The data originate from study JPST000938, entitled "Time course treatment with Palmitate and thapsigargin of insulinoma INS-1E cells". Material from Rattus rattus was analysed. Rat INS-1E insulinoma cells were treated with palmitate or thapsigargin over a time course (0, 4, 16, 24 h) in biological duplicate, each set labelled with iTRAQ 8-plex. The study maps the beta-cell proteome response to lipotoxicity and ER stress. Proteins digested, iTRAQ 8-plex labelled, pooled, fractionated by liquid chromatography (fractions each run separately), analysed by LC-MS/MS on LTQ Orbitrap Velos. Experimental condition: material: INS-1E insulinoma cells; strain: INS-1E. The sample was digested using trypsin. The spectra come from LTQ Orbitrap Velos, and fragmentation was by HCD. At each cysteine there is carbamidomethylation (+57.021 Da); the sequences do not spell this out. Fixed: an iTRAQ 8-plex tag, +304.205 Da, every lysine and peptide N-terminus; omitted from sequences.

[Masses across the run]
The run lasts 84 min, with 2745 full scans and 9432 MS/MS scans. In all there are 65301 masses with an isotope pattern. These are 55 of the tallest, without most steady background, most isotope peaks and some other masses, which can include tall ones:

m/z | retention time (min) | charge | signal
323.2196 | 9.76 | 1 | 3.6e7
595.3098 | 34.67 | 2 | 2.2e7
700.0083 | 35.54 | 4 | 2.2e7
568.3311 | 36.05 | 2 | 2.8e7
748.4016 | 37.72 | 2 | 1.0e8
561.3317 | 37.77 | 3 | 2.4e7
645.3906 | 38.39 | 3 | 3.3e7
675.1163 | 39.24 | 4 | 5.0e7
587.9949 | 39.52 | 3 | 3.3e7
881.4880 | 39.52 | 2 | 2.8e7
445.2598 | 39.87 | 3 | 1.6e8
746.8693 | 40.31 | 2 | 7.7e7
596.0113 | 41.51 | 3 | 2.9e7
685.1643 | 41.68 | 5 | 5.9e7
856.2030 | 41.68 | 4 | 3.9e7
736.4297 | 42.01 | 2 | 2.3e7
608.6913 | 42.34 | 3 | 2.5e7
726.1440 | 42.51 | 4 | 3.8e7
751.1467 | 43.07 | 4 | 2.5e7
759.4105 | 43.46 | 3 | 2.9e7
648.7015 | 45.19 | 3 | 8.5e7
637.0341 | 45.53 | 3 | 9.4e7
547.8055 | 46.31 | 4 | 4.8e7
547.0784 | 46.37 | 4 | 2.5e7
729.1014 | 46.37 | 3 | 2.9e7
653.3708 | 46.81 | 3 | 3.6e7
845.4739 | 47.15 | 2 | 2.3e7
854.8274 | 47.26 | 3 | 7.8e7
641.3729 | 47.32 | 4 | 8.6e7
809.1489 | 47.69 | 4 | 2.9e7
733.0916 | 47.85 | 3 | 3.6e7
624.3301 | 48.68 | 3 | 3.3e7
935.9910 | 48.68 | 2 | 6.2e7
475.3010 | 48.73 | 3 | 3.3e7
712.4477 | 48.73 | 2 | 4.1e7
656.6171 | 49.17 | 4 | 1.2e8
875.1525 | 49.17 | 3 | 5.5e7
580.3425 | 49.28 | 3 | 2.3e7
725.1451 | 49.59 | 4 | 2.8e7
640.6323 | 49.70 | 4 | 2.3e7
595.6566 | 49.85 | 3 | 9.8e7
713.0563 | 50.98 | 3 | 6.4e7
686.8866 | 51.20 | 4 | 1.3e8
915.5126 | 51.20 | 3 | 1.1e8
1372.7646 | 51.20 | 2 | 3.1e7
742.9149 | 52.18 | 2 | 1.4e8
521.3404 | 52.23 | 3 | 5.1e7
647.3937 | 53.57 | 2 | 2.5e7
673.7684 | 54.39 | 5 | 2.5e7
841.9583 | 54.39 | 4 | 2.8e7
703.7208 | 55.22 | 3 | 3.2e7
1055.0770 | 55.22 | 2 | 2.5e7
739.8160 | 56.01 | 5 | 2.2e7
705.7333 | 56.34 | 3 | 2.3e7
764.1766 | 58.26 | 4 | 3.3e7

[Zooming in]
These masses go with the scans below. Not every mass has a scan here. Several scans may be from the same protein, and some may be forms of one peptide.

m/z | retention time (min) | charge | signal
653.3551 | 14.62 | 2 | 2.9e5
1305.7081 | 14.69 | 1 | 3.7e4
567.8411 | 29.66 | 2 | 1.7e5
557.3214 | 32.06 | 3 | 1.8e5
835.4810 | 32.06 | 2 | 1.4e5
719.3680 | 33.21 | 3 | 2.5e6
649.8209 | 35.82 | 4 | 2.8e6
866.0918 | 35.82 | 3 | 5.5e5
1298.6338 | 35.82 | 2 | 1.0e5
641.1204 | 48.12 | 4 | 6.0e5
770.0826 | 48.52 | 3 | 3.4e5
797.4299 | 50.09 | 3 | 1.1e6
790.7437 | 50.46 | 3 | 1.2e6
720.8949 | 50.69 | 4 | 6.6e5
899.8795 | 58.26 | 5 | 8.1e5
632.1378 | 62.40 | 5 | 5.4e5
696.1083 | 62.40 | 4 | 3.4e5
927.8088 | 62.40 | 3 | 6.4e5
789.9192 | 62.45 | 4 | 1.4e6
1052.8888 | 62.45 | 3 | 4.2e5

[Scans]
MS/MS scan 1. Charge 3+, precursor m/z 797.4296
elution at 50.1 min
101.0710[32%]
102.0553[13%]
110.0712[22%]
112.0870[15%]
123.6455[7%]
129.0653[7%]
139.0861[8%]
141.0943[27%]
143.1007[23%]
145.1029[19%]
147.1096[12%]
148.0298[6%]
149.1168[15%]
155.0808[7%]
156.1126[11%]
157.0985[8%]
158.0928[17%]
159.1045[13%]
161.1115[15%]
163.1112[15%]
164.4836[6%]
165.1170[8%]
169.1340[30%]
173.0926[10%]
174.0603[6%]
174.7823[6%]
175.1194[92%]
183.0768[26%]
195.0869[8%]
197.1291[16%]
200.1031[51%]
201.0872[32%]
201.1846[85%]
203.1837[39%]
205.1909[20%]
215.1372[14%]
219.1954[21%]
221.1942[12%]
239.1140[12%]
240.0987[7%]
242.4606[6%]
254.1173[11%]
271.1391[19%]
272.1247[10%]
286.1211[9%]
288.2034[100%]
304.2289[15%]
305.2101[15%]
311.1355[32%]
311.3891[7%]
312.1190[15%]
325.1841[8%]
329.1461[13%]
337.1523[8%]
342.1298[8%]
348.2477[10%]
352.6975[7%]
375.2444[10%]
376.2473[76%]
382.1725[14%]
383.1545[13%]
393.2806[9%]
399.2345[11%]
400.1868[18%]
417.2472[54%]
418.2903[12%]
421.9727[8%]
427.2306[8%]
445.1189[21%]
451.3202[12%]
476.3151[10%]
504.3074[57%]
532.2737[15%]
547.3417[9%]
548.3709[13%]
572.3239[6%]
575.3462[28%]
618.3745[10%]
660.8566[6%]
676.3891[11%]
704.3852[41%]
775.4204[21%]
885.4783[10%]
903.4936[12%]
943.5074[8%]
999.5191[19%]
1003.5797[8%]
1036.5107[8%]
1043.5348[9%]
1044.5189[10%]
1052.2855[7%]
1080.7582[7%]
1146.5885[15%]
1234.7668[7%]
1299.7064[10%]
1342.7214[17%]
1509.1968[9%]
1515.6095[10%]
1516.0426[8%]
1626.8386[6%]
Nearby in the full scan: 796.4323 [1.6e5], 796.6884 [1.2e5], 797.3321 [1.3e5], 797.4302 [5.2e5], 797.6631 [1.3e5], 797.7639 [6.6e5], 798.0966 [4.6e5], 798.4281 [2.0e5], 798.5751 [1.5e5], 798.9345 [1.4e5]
Assigned peaks:
- 288.20: y2+
- 175.12: y1+
- 376.25: b1+
- 504.31: b2+
- 417.25: y3+
- 704.39: b4+
- 101.07: Imm-Q
- 311.14: int QAE-H2O
- 575.35: b3+
- 775.42: b5+
- 999.52: y8-NH3+
- 400.19: int QAEA
- 158.09: y1-NH3+
- 1342.72: y11-NH3+
- 112.09: Imm-R-NH3
- 532.27: y4+
- 305.21: whole tag
- 1146.59: y9-NH3+
- 329.15: int QAE
- 102.06: Imm-E
- 903.49: b6+
- 399.23: y3-H2O+
- 676.39: a4+
- 254.12: int AEA-H2O
- 476.32: a2+
- 272.12: int AEA
- 885.48: b6-H2O+
- 547.34: a3+
- 1043.53: b16-NH3++
- 325.18: int QPV
Assignment: AQAEAQQPVFNTLRDELR
Confidence: 99%

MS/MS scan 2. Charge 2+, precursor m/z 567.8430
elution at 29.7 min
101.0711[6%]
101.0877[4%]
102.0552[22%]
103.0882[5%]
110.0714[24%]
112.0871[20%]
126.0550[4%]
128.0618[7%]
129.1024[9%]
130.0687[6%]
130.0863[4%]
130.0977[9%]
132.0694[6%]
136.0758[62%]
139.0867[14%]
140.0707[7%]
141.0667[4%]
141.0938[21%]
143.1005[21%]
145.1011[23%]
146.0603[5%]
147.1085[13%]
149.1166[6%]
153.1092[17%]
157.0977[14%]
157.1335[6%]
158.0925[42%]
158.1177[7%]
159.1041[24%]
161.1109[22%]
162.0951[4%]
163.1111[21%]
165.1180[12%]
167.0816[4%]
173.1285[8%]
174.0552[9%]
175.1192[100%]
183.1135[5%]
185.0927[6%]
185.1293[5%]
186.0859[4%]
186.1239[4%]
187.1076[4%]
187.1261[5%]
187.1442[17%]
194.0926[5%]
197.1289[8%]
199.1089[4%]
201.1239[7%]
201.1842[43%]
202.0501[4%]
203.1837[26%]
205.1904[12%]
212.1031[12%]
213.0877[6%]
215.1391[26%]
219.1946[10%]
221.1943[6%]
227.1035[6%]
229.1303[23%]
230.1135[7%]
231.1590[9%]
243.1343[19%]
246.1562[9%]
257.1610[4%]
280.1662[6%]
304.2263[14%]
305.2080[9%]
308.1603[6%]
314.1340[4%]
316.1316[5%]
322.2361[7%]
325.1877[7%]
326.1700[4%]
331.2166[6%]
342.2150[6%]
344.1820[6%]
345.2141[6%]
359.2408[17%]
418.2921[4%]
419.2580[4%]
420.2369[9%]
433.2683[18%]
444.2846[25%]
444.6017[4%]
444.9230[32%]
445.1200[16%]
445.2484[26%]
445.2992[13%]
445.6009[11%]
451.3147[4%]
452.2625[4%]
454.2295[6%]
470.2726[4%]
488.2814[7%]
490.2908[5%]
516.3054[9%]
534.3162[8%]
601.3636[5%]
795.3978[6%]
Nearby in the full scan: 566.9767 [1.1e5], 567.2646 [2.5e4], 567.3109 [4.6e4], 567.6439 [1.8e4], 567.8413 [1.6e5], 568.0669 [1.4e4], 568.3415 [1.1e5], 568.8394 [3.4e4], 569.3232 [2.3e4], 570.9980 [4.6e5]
Assigned peaks:
- 175.12: y1+
- 158.09: y1-NH3+
- 229.13: y2-NH3+
- 102.06: Imm-E
- 112.09: Imm-R-NH3
- 433.27: b1+
- 359.24: y3+
- 516.31: b2-H2O+
- 305.21: whole tag
- 246.16: y2+
- 534.32: b2+
- 488.28: y4+
- 344.18: int TLE
- 342.22: y3-NH3+
- 101.07: Imm-Q
- 601.36: y5+
- 470.27: y4-H2O+
- 326.17: int TLE-H2O
Assignment: QTLELAR
Confidence: 50%
Other contenders: QTLEIAR, 50%
I/L variants: identical fragment masses.

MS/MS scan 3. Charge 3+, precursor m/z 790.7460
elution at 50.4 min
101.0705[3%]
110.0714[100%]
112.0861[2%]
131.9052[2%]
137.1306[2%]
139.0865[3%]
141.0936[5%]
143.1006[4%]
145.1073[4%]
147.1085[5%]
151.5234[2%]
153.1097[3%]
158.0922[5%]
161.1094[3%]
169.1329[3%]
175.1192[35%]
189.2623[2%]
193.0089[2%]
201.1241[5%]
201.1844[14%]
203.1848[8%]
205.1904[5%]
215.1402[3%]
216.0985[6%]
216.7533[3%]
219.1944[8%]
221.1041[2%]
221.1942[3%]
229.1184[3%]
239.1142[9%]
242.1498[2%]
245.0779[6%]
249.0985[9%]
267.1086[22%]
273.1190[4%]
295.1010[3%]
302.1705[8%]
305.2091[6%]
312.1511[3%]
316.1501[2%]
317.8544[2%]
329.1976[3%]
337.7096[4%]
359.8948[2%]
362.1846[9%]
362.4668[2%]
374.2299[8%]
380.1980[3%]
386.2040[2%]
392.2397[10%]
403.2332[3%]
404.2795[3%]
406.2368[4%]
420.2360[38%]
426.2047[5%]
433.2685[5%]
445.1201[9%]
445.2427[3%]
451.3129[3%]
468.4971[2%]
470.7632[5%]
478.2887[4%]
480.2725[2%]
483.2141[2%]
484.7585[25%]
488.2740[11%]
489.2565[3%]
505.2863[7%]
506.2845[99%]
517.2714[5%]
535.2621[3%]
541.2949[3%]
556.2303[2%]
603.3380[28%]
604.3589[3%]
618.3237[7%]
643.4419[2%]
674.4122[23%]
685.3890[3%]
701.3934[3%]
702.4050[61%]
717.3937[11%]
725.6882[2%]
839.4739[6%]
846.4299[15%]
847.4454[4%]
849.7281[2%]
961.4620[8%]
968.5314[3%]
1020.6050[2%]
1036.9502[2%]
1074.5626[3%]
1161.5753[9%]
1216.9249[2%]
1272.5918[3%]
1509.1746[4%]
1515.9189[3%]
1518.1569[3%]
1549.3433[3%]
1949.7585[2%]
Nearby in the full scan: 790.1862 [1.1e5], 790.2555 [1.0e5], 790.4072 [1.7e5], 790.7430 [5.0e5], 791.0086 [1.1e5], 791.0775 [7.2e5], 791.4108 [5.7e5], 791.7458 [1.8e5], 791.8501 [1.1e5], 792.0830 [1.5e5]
Assigned peaks:
- 110.07: Imm-H
- 506.28: b2+
- 702.41: b4+
- 420.24: b5++
- 175.12: y1+
- 603.34: b3+
- 484.76: b6++
- 674.41: a4+
- 267.11: int HE
- 846.43: y7+
- 488.27: b2-H2O+
- 717.39: y6+
- 392.24: b1+
- 239.11: int HE-CO
- 362.18: int HEI-H2O
- 1161.58: y10+
- 249.10: int HE-H2O
- 961.46: y8+
- 618.32: y5+
- 245.08: int DE
- 839.47: b5+
- 216.10: int QS
- 305.21: whole tag
- 158.09: y1-NH3+
- 517.27: y4+
- 201.12: int SL
- 478.29: a2+
- 273.12: y2-NH3+
- 847.45: y7+ iso1
- 380.20: int HEI
- 101.07: Imm-Q
- 685.39: b4-NH3+
- 229.12: int LD
- 1074.56: y9+
- 968.53: b6+
- 403.23: y3+
- 541.29: b7++
- 1272.59: y11-NH3+
- 489.26: b2-NH3+
- 112.09: Imm-R-NH3
- 242.15: int IQ
- 386.20: y3-NH3+
- 316.15: int SLD
Assignment: SNPVHEIQSLDEVTNLDR
Confidence: 99%

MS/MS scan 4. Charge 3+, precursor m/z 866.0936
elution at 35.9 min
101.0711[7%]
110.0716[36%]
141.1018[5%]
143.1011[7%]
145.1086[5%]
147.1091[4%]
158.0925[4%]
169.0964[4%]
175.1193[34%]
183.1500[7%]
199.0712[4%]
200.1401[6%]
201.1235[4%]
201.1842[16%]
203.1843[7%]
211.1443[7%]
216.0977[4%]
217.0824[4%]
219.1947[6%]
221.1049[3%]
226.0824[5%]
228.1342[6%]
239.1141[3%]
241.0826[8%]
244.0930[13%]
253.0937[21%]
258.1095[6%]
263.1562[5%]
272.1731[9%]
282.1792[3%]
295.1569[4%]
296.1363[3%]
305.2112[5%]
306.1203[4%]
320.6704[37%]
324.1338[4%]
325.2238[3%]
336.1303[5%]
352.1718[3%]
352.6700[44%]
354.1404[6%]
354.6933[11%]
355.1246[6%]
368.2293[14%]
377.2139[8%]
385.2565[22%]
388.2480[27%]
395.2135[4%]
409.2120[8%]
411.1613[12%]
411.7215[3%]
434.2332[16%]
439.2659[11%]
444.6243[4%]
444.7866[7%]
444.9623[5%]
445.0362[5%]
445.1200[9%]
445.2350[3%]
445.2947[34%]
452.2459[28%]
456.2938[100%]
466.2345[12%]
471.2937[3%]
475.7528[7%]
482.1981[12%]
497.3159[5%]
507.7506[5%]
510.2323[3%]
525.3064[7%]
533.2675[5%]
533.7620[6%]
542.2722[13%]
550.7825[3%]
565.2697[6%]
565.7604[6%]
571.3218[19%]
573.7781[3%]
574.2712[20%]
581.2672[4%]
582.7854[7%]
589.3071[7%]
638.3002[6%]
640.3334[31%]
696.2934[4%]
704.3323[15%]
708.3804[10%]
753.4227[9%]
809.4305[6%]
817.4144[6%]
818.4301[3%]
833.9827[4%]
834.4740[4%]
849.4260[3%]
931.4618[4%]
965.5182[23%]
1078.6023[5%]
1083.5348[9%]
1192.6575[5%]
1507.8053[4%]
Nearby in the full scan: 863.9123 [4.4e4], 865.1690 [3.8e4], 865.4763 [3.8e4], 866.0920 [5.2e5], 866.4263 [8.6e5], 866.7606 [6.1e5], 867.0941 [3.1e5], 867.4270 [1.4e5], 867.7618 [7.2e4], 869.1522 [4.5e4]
Assigned peaks:
- 456.29: y4+
- 352.67: b3++
- 110.07: Imm-H
- 175.12: y1+
- 640.33: b3-CH4SO+
- 452.25: b1+
- 965.52: y9+
- 385.26: y3+
- 253.09: int HD
- 574.27: b7++
- 571.32: y5+
- 704.33: b3+
- 368.23: y3-NH3+
- 244.09: int DQ
- 466.23: b5++
- 411.16: int GTHD
- 439.27: y4-NH3+
- 354.69: y6++
- 708.38: y6+
- 753.42: b4-CH4SO+
- 1083.53: b7-CH4SO+
- 409.21: b4++
- 101.07: Imm-Q
- 589.31: b2+
- 183.15: int PI-CO
- 211.14: int PI
- 525.31: b2-CH4SO+
- 354.14: int THD
- 817.41: b4+
- 228.13: int LN
- 258.11: int QE
- 809.43: y7+
- 638.30: b8++
- 200.14: int LN-CO
- 565.76: b7-NH3++
- 565.27: b7-H2O++
- 336.13: int THD-H2O
- 305.21: whole tag
- 141.10: int AP-CO
- 1078.60: y10+
- 507.75: b6-H2O++
- 216.10: int NT
- 217.08: int TD
- 931.46: b5+
- 324.13: int HDA
- 158.09: y1-NH3+
- 199.07: int TD-H2O
- 169.10: int AP
- 295.16: b2++
- 818.43: b4+ iso1
- 221.10: int TH-H2O
- 296.14: int GTH
- 849.43: y8-NH3+
- 239.11: int TH
- 282.18: int API
Assignment: M(ox)HDLNTDQENLVGTHDAPIR
Confidence: 99%

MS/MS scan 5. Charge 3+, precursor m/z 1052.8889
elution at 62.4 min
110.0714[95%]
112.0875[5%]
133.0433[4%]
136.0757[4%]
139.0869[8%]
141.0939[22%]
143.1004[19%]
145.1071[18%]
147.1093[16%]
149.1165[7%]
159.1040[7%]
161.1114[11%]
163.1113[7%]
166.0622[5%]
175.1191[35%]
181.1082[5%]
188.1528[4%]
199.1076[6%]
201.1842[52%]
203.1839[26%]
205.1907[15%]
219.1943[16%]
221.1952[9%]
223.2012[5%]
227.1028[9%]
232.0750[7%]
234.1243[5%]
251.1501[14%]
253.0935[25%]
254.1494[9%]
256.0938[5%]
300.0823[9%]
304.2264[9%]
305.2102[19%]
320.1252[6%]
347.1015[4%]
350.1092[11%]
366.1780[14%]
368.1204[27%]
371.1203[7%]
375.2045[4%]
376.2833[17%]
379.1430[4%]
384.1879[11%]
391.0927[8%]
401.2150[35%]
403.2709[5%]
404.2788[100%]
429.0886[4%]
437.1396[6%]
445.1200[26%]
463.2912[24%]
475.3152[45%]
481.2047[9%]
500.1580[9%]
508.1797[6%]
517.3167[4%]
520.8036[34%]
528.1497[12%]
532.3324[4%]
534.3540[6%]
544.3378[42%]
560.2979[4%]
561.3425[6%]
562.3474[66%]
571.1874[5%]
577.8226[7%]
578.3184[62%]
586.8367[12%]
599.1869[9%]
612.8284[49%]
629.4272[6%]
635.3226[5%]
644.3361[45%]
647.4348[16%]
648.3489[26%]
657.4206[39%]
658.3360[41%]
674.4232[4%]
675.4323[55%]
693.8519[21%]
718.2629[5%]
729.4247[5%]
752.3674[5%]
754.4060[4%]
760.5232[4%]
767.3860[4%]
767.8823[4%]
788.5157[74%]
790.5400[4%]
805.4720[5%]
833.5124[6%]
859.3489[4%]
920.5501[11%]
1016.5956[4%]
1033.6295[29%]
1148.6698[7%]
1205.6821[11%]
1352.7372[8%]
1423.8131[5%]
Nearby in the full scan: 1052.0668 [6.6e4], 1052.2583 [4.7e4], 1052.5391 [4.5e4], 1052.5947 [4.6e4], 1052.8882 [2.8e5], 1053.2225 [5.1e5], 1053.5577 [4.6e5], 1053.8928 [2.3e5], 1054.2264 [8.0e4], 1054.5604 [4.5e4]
Assigned peaks:
- 404.28: b1+
- 110.07: Imm-H
- 788.52: b5+
- 562.35: b3+
- 578.32: b8++
- 675.43: b4+
- 475.32: b2+
- 544.34: b3-H2O+
- 658.34: b9++
- 657.42: b4-H2O+
- 401.22: y3+
- 175.12: y1+
- 520.80: b7++
- 1033.63: y6+
- 368.12: int HDD
- 253.09: int HD
- 463.29: b6++
- 693.85: b10++
- 305.21: whole tag
- 376.28: a1+
- 647.43: a4+
- 251.15: int LH
- 366.18: int LHD
- 528.15: int HDDC
- 1205.68: y8+
- 384.19: y3-NH3+
- 920.55: y5+
- 481.20: int LHDD
- 227.10: int PE
- 391.09: int DDC
- 1352.74: y9+
- 232.08: int CA
- 1148.67: y7+
- 199.11: int PE-CO
- 320.13: int FGD
- 534.35: a3+
- 833.51: y4+
- 112.09: Imm-R-NH3
- 760.52: a5+
- 517.32: y6++
- 133.04: Imm-C(cam)
- 767.88: b11++ iso1
- 1016.60: y6-NH3+
- 347.10: int DCA
- 767.39: b11++
- 379.14: int CAF
Assignment: VASILHDDCAFLSAFGDLSKPER
Confidence: 99%

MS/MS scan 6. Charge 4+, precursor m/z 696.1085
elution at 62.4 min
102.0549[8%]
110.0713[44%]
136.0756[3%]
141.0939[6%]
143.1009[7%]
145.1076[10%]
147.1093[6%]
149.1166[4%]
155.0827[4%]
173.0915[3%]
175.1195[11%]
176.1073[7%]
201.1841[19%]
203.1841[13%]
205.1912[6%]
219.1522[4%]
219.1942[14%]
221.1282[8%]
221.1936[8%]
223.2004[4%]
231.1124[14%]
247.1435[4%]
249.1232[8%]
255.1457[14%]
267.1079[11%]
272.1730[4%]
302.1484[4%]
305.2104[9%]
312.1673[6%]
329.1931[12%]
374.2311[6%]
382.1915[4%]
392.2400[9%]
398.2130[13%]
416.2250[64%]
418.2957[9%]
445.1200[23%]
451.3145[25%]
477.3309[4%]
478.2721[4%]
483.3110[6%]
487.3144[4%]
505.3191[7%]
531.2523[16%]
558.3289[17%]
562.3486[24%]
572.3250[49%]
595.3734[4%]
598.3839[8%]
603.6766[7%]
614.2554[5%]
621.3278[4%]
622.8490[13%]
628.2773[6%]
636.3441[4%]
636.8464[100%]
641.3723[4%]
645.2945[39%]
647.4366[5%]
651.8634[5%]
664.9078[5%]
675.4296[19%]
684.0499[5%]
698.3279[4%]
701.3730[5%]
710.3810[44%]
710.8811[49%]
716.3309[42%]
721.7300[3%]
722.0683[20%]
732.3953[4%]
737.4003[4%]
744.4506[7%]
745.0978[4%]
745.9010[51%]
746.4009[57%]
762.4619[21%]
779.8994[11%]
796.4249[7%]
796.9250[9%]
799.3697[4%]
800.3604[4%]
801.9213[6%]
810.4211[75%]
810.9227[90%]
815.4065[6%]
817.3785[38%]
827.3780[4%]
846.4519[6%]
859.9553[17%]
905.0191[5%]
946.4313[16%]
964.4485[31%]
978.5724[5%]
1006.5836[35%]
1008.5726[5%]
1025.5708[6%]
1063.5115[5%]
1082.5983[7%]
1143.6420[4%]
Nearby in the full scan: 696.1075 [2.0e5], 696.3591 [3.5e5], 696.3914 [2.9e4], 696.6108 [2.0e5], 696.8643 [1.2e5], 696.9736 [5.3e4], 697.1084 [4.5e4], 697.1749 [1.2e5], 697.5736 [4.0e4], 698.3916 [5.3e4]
Assigned peaks:
- 636.85: b9++
- 810.92: b12++ iso1
- 810.42: b12++
- 416.23: y4+
- 746.40: b11++ iso1
- 745.90: b11++
- 710.88: b10++ iso1
- 572.33: b8++
- 110.07: Imm-H
- 710.38: b10++
- 716.33: y7+
- 645.29: y6+
- 817.38: y8+
- 1006.58: b7+
- 964.45: y9+
- 562.35: b3+
- 762.46: b5+
- 675.43: b4+
- 859.96: b13++
- 531.25: y5+
- 946.43: y9-H2O+
- 231.11: int FT-H2O
- 255.15: y2-NH3+
- 398.21: y4-H2O+
- 329.19: y3+
- 267.11: int HE
- 175.12: y1+
- 392.24: b1+
- 305.21: whole tag
- 221.13: int FT-CO
- 102.05: Imm-E
- 249.12: int FT
- 744.45: b5-H2O+
- 312.17: y3-NH3+
- 701.37: b10-H2O++
- 647.44: a4+
- 1063.51: y10+
- 247.14: int VF
- 219.15: int VF-CO
- 800.36: y8-NH3+
- 272.17: y2+
- 799.37: y8-H2O+
- 1143.64: b8+
- 698.33: y7-H2O+
- 487.31: b2-H2O+
- 477.33: a2+
- 155.08: int GP
- 382.19: int PFH
- 173.09: int TA
Assignment: SLGISPFHEFAEVVFTANDSGPR
Confidence: 99%

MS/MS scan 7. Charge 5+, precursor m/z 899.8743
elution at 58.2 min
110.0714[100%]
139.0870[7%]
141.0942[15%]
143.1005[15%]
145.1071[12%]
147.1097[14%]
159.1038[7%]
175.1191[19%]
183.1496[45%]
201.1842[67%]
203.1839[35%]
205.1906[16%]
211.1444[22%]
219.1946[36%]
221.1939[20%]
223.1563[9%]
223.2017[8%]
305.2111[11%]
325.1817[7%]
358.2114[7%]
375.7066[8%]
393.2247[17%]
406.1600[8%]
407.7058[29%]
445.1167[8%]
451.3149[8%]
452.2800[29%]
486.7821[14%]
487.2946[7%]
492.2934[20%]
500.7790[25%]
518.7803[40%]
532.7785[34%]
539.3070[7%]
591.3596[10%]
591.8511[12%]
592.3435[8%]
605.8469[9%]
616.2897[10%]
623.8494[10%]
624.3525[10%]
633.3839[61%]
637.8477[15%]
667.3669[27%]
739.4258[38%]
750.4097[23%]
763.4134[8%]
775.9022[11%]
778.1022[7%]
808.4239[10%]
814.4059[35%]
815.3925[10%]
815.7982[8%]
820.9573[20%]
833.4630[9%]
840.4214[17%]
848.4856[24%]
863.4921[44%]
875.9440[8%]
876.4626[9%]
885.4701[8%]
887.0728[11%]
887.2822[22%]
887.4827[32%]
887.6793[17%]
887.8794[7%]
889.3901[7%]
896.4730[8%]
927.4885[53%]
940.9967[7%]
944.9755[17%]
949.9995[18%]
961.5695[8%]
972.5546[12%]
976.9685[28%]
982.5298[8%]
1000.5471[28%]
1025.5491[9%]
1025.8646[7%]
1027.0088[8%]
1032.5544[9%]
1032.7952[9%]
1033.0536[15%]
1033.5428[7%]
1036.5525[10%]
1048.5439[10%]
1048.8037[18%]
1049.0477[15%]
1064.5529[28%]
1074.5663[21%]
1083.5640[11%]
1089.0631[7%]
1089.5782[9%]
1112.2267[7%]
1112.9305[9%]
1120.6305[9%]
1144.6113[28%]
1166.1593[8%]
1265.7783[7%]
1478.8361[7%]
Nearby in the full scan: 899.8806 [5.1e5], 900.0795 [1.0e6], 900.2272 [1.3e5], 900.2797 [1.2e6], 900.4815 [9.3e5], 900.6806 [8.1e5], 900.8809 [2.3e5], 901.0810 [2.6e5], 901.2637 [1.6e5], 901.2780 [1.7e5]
Assigned peaks:
- 110.07: Imm-H
- 633.38: y8++
- 927.49: b5+
- 183.15: int PI-CO
- 863.49: b5-CH4SO+
- 739.43: y10++
- 814.41: b4+
- 532.78: b6++
- 887.48: int PDKNQ
- 452.28: b1+
- 1144.61: y24+++
- 1000.55: b6-CH4SO+
- 976.97: b14++
- 1064.55: b6+
- 667.37: b3+
- 848.49: y16+++
- 750.41: b4-CH4SO+
- 887.28: prec-CH4SO^5 iso1
- 211.14: int PI
- 1074.57: y22+++
- 820.96: y11++
- 492.29: y4+
- 175.12: y1+
- 950.00: y13++
- 393.22: y3+
- 840.42: b11++
- 637.85: b8++
- 887.07: prec-CH4SO^5
- 775.90: b10++
- 305.21: whole tag
- 1036.55: a6+
- 591.36: y5+
- 616.29: int PIFEE
- 876.46: y12-H2O++
- 1025.55: y21+++
- 833.46: y7+
- 896.47: prec-NH3^5
- 982.53: y20+++
- 885.47: y12++
- 1166.16: y14++
- 406.16: int FEE
- 875.94: b12++
- 358.21: int PIF
- 941.00: y13-H2O++
- 539.31: b2+
- 1265.78: y8+
Assignment: FSQM(ox)LHPIFEEASDVIKEEYPDKNQVVFAR
Confidence: 99%

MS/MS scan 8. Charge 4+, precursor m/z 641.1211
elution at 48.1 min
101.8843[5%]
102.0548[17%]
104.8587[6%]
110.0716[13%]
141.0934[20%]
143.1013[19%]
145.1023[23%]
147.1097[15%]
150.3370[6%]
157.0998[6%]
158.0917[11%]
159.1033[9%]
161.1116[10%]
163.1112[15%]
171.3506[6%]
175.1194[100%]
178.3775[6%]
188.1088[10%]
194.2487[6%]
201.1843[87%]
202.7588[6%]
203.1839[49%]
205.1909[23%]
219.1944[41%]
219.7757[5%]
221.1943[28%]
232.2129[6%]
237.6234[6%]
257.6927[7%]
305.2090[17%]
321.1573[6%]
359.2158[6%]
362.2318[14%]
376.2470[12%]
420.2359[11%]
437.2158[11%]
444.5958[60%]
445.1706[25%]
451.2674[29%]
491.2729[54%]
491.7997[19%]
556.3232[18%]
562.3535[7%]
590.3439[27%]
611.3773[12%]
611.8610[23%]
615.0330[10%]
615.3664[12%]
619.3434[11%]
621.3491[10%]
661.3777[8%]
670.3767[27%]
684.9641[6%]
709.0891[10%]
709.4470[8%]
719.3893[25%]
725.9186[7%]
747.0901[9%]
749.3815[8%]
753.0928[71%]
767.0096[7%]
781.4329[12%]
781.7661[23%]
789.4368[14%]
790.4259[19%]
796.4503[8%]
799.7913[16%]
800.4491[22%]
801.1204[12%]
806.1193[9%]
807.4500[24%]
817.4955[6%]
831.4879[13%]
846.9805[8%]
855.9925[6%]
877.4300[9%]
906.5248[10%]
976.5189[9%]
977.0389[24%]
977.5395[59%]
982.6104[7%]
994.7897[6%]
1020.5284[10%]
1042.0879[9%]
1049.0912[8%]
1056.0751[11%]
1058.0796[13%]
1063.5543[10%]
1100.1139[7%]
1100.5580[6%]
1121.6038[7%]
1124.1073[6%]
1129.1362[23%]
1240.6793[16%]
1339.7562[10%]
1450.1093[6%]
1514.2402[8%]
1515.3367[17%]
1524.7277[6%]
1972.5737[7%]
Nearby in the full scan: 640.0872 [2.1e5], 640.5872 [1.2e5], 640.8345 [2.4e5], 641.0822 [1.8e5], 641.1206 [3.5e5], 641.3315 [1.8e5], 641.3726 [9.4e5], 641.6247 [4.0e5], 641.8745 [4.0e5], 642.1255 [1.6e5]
Assigned peaks:
- 175.12: y1+
- 491.27: b2+
- 590.34: b3+
- 670.38: y8++
- 719.39: b4+
- 611.86: b6++
- 491.80: y5++
- 790.43: b5+
- 556.32: y6++
- 102.05: Imm-E
- 305.21: whole tag
- 1240.68: y7+
- 362.23: b1+
- 781.43: b9-H2O++
- 615.37: y10+++ iso1
- 437.22: y3+
- 158.09: y1-NH3+
- 709.09: b11+++
- 1339.76: y8+
- 615.03: y10+++
- 796.45: b13+++
- 846.98: b10++
- 982.61: y5+
- 725.92: b8++
- 562.35: a3+
Assignment: GEVEAKVEELKFDR
Confidence: 99%

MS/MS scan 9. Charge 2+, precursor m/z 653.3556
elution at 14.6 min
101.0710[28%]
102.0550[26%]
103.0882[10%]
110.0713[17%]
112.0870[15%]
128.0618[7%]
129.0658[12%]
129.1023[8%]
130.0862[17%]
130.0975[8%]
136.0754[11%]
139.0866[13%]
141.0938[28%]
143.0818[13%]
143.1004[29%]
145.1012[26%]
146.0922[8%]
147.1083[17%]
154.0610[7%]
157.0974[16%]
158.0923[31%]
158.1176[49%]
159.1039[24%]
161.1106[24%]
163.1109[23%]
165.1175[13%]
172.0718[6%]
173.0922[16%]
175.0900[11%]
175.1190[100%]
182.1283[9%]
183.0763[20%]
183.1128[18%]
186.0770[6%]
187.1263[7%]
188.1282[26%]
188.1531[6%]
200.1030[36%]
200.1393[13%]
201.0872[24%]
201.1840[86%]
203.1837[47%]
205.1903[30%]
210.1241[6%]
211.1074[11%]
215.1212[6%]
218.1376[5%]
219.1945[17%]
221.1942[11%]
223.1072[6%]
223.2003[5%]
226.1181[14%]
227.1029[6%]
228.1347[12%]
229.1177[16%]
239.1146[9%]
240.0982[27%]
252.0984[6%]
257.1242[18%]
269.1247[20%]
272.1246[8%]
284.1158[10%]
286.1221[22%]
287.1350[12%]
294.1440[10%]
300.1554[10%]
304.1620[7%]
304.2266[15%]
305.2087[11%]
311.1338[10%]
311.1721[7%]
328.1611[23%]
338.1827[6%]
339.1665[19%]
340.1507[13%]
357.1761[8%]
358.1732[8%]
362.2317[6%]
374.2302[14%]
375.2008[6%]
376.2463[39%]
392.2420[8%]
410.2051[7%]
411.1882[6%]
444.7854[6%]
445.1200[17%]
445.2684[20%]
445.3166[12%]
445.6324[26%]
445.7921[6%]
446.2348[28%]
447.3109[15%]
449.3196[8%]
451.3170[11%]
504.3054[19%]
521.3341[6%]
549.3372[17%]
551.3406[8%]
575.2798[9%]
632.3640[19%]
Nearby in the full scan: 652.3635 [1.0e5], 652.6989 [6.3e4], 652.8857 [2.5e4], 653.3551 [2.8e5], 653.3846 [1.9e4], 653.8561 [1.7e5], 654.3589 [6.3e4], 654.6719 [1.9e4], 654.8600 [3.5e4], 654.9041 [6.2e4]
Assigned peaks:
- 175.12: y1+
- 376.25: b1+
- 158.09: y1-NH3+
- 101.07: Imm-Q
- 446.23: y4+
- 102.06: Imm-E
- 632.36: b3+
- 504.31: b2+
- 112.09: Imm-R-NH3
- 287.14: y2-NH3+
- 305.21: whole tag
- 575.28: y5+
- 358.17: y3-NH3+
- 304.16: y2+
- 375.20: y3+
Assignment: AQQVEAAER
Confidence: 99%

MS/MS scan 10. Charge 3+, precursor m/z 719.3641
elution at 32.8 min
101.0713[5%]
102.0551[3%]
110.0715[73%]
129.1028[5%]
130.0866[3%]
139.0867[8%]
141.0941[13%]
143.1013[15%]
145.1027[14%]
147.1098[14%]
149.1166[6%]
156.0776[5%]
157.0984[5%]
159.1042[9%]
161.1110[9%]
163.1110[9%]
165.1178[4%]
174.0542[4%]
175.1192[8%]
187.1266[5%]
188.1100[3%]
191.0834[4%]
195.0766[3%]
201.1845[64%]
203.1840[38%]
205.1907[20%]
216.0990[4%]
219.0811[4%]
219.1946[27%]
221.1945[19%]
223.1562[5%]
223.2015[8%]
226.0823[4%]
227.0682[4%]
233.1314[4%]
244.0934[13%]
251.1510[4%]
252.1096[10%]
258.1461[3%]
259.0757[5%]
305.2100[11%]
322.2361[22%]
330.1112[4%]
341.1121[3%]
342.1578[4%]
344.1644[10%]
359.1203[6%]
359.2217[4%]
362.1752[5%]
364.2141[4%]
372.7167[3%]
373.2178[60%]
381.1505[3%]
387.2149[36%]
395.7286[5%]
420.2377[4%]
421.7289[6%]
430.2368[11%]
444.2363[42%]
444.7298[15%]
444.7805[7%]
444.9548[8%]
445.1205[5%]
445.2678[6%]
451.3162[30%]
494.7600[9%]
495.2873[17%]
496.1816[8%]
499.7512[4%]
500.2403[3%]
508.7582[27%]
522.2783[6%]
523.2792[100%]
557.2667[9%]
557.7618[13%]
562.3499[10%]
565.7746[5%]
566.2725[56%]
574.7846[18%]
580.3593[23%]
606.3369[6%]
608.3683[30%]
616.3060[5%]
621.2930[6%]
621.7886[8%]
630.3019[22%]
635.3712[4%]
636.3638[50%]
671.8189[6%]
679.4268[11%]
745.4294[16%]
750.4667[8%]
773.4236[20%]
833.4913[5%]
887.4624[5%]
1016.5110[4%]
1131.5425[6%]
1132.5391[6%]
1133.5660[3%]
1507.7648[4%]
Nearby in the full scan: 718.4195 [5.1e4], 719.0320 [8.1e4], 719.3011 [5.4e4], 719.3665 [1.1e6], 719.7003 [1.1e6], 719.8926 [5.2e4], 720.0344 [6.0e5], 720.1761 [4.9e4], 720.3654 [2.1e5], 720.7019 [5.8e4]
Assigned peaks:
- 523.28: b1+
- 110.07: Imm-H
- 566.27: b6++
- 636.36: b2+
- 444.24: b4++
- 387.21: b3++
- 451.32: y1+
- 608.37: a2+
- 508.76: b5++
- 580.36: y2+
- 630.30: b7++
- 773.42: b3+
- 495.29: a1+
- 745.43: a3+
- 244.09: int NE
- 557.76: b6-NH3++
- 305.21: whole tag
- 679.43: y3+
- 252.11: int HN
- 562.35: y2-H2O+
- 557.27: b6-H2O++
- 750.47: y4+
- 621.79: b7-NH3++
- 496.18: int HNED
- 1132.54: b6+ iso1
- 621.29: b7-H2O++
- 1131.54: b6+
- 359.12: int NED
- 223.16: int LH-CO
- 101.07: Imm-Q
- 887.46: b4+
- 833.49: y5-CH4SO+
- 219.08: int M(ox)A
- 226.08: int NE-H2O
- 251.15: int LH
- 1016.51: b5+
- 191.08: int M(ox)A-CO
- 499.75: b5-H2O++
- 216.10: int NE-CO
- 381.15: int HNE
- 102.06: Imm-E
- 341.11: int NED-H2O
- 500.24: b5-NH3++
Assignment: W(diox)LHNEDQM(ox)AVEK
Confidence: 90%

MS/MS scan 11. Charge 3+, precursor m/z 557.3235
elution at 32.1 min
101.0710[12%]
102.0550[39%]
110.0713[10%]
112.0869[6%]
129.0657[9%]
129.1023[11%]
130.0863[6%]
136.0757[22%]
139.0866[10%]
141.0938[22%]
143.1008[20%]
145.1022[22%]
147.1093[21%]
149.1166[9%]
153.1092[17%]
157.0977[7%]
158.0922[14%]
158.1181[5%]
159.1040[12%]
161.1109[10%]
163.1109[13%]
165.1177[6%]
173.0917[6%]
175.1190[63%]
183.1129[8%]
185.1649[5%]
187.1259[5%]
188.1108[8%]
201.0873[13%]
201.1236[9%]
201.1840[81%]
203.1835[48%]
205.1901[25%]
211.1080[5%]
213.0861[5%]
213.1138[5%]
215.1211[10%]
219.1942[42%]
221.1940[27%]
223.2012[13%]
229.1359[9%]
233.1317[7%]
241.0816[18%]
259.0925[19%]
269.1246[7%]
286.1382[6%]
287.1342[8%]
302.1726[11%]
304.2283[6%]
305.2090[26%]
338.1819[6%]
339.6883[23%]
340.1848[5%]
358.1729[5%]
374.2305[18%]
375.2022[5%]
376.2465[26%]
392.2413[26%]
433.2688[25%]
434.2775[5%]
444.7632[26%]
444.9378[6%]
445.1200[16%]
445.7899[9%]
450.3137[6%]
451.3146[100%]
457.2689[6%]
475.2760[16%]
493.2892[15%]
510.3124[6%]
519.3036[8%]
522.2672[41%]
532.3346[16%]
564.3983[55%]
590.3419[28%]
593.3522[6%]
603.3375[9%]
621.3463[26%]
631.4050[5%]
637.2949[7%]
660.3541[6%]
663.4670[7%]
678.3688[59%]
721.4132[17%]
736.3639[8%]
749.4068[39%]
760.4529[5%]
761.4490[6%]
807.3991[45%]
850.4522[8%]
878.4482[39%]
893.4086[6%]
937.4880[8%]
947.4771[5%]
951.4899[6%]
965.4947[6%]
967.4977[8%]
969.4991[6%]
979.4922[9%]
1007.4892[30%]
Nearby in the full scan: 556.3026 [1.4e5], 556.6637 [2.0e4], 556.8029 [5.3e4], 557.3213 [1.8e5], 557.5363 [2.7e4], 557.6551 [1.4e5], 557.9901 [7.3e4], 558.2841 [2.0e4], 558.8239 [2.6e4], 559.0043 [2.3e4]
Assigned peaks:
- 451.31: y1+
- 678.37: b4+
- 564.40: y2+
- 749.41: b5+
- 878.45: b6+
- 102.06: Imm-E
- 1007.49: b7+
- 621.35: b3+
- 392.24: b1+
- 305.21: whole tag
- 721.41: a5+
- 475.28: b2-H2O+
- 493.29: b2+
- 101.07: Imm-Q
- 603.34: b3-H2O+
- 979.49: a7+
- 287.13: int TQG
- 850.45: a6+
- 663.47: y3+
- 269.12: int TQG-H2O
- 660.35: b4-H2O+
- 593.35: a3+
- 358.17: int TQGA
Assignment: STQGAEEVLK
Confidence: 99%

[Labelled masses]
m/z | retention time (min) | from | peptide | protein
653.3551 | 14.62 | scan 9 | AQQVEAAER | Plec
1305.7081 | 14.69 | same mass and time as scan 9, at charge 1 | AQQVEAAER | Plec
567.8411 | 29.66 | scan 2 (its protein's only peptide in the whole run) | QTLELAR (I or L uncertain) | Ubqlnl (or a close relative) (rests on one peptide)
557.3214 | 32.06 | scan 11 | STQGAEEVLK | Plec
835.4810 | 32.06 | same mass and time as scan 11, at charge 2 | STQGAEEVLK | Plec
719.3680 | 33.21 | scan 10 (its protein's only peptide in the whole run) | W(diox)LHNEDQM(ox)AVEK | Taldo1 (rests on one peptide)
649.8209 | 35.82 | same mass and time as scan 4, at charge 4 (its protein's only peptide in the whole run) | M(ox)HDLNTDQENLVGTHDAPIR | Bub3 (rests on one peptide)
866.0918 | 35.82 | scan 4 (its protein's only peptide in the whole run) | M(ox)HDLNTDQENLVGTHDAPIR | Bub3 (rests on one peptide)
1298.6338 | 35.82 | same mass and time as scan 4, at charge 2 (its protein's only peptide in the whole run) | M(ox)HDLNTDQENLVGTHDAPIR | Bub3 (rests on one peptide)
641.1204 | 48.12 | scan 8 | GEVEAKVEELKFDR | Htatip2
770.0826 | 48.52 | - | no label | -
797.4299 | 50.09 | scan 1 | AQAEAQQPVFNTLRDELR | Plec
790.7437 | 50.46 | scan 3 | SNPVHEIQSLDEVTNLDR | Erp44
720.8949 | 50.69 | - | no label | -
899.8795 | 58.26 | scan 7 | FSQM(ox)LHPIFEEASDVIKEEYPDKNQVVFAR | Erp44
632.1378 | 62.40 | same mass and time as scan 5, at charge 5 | VASILHDDCAFLSAFGDLSKPER | Erp44
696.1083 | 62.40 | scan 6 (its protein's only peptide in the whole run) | SLGISPFHEFAEVVFTANDSGPR | TTR of Bos taurus, a contaminant (rests on one peptide)
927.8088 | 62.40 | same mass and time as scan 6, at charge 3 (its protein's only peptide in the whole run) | SLGISPFHEFAEVVFTANDSGPR | TTR of Bos taurus, a contaminant (rests on one peptide)
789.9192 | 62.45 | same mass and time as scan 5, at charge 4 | VASILHDDCAFLSAFGDLSKPER | Erp44
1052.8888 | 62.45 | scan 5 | VASILHDDCAFLSAFGDLSKPER | Erp44

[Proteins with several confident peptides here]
- Scans 1, 9 and 11: 3 peptides of Plectin (Plec, P30427, Rattus norvegicus). These scans cover residues 1237-1246, 1277-1294 and 1577-1585 of its 4687 residues.
- Scans 3, 5 and 7: 3 peptides of Endoplasmic reticulum resident protein 44 (Erp44, A6KJF6, Rattus norvegicus). These scans cover residues 60-89, 141-158 and 181-203 of its 406 residues.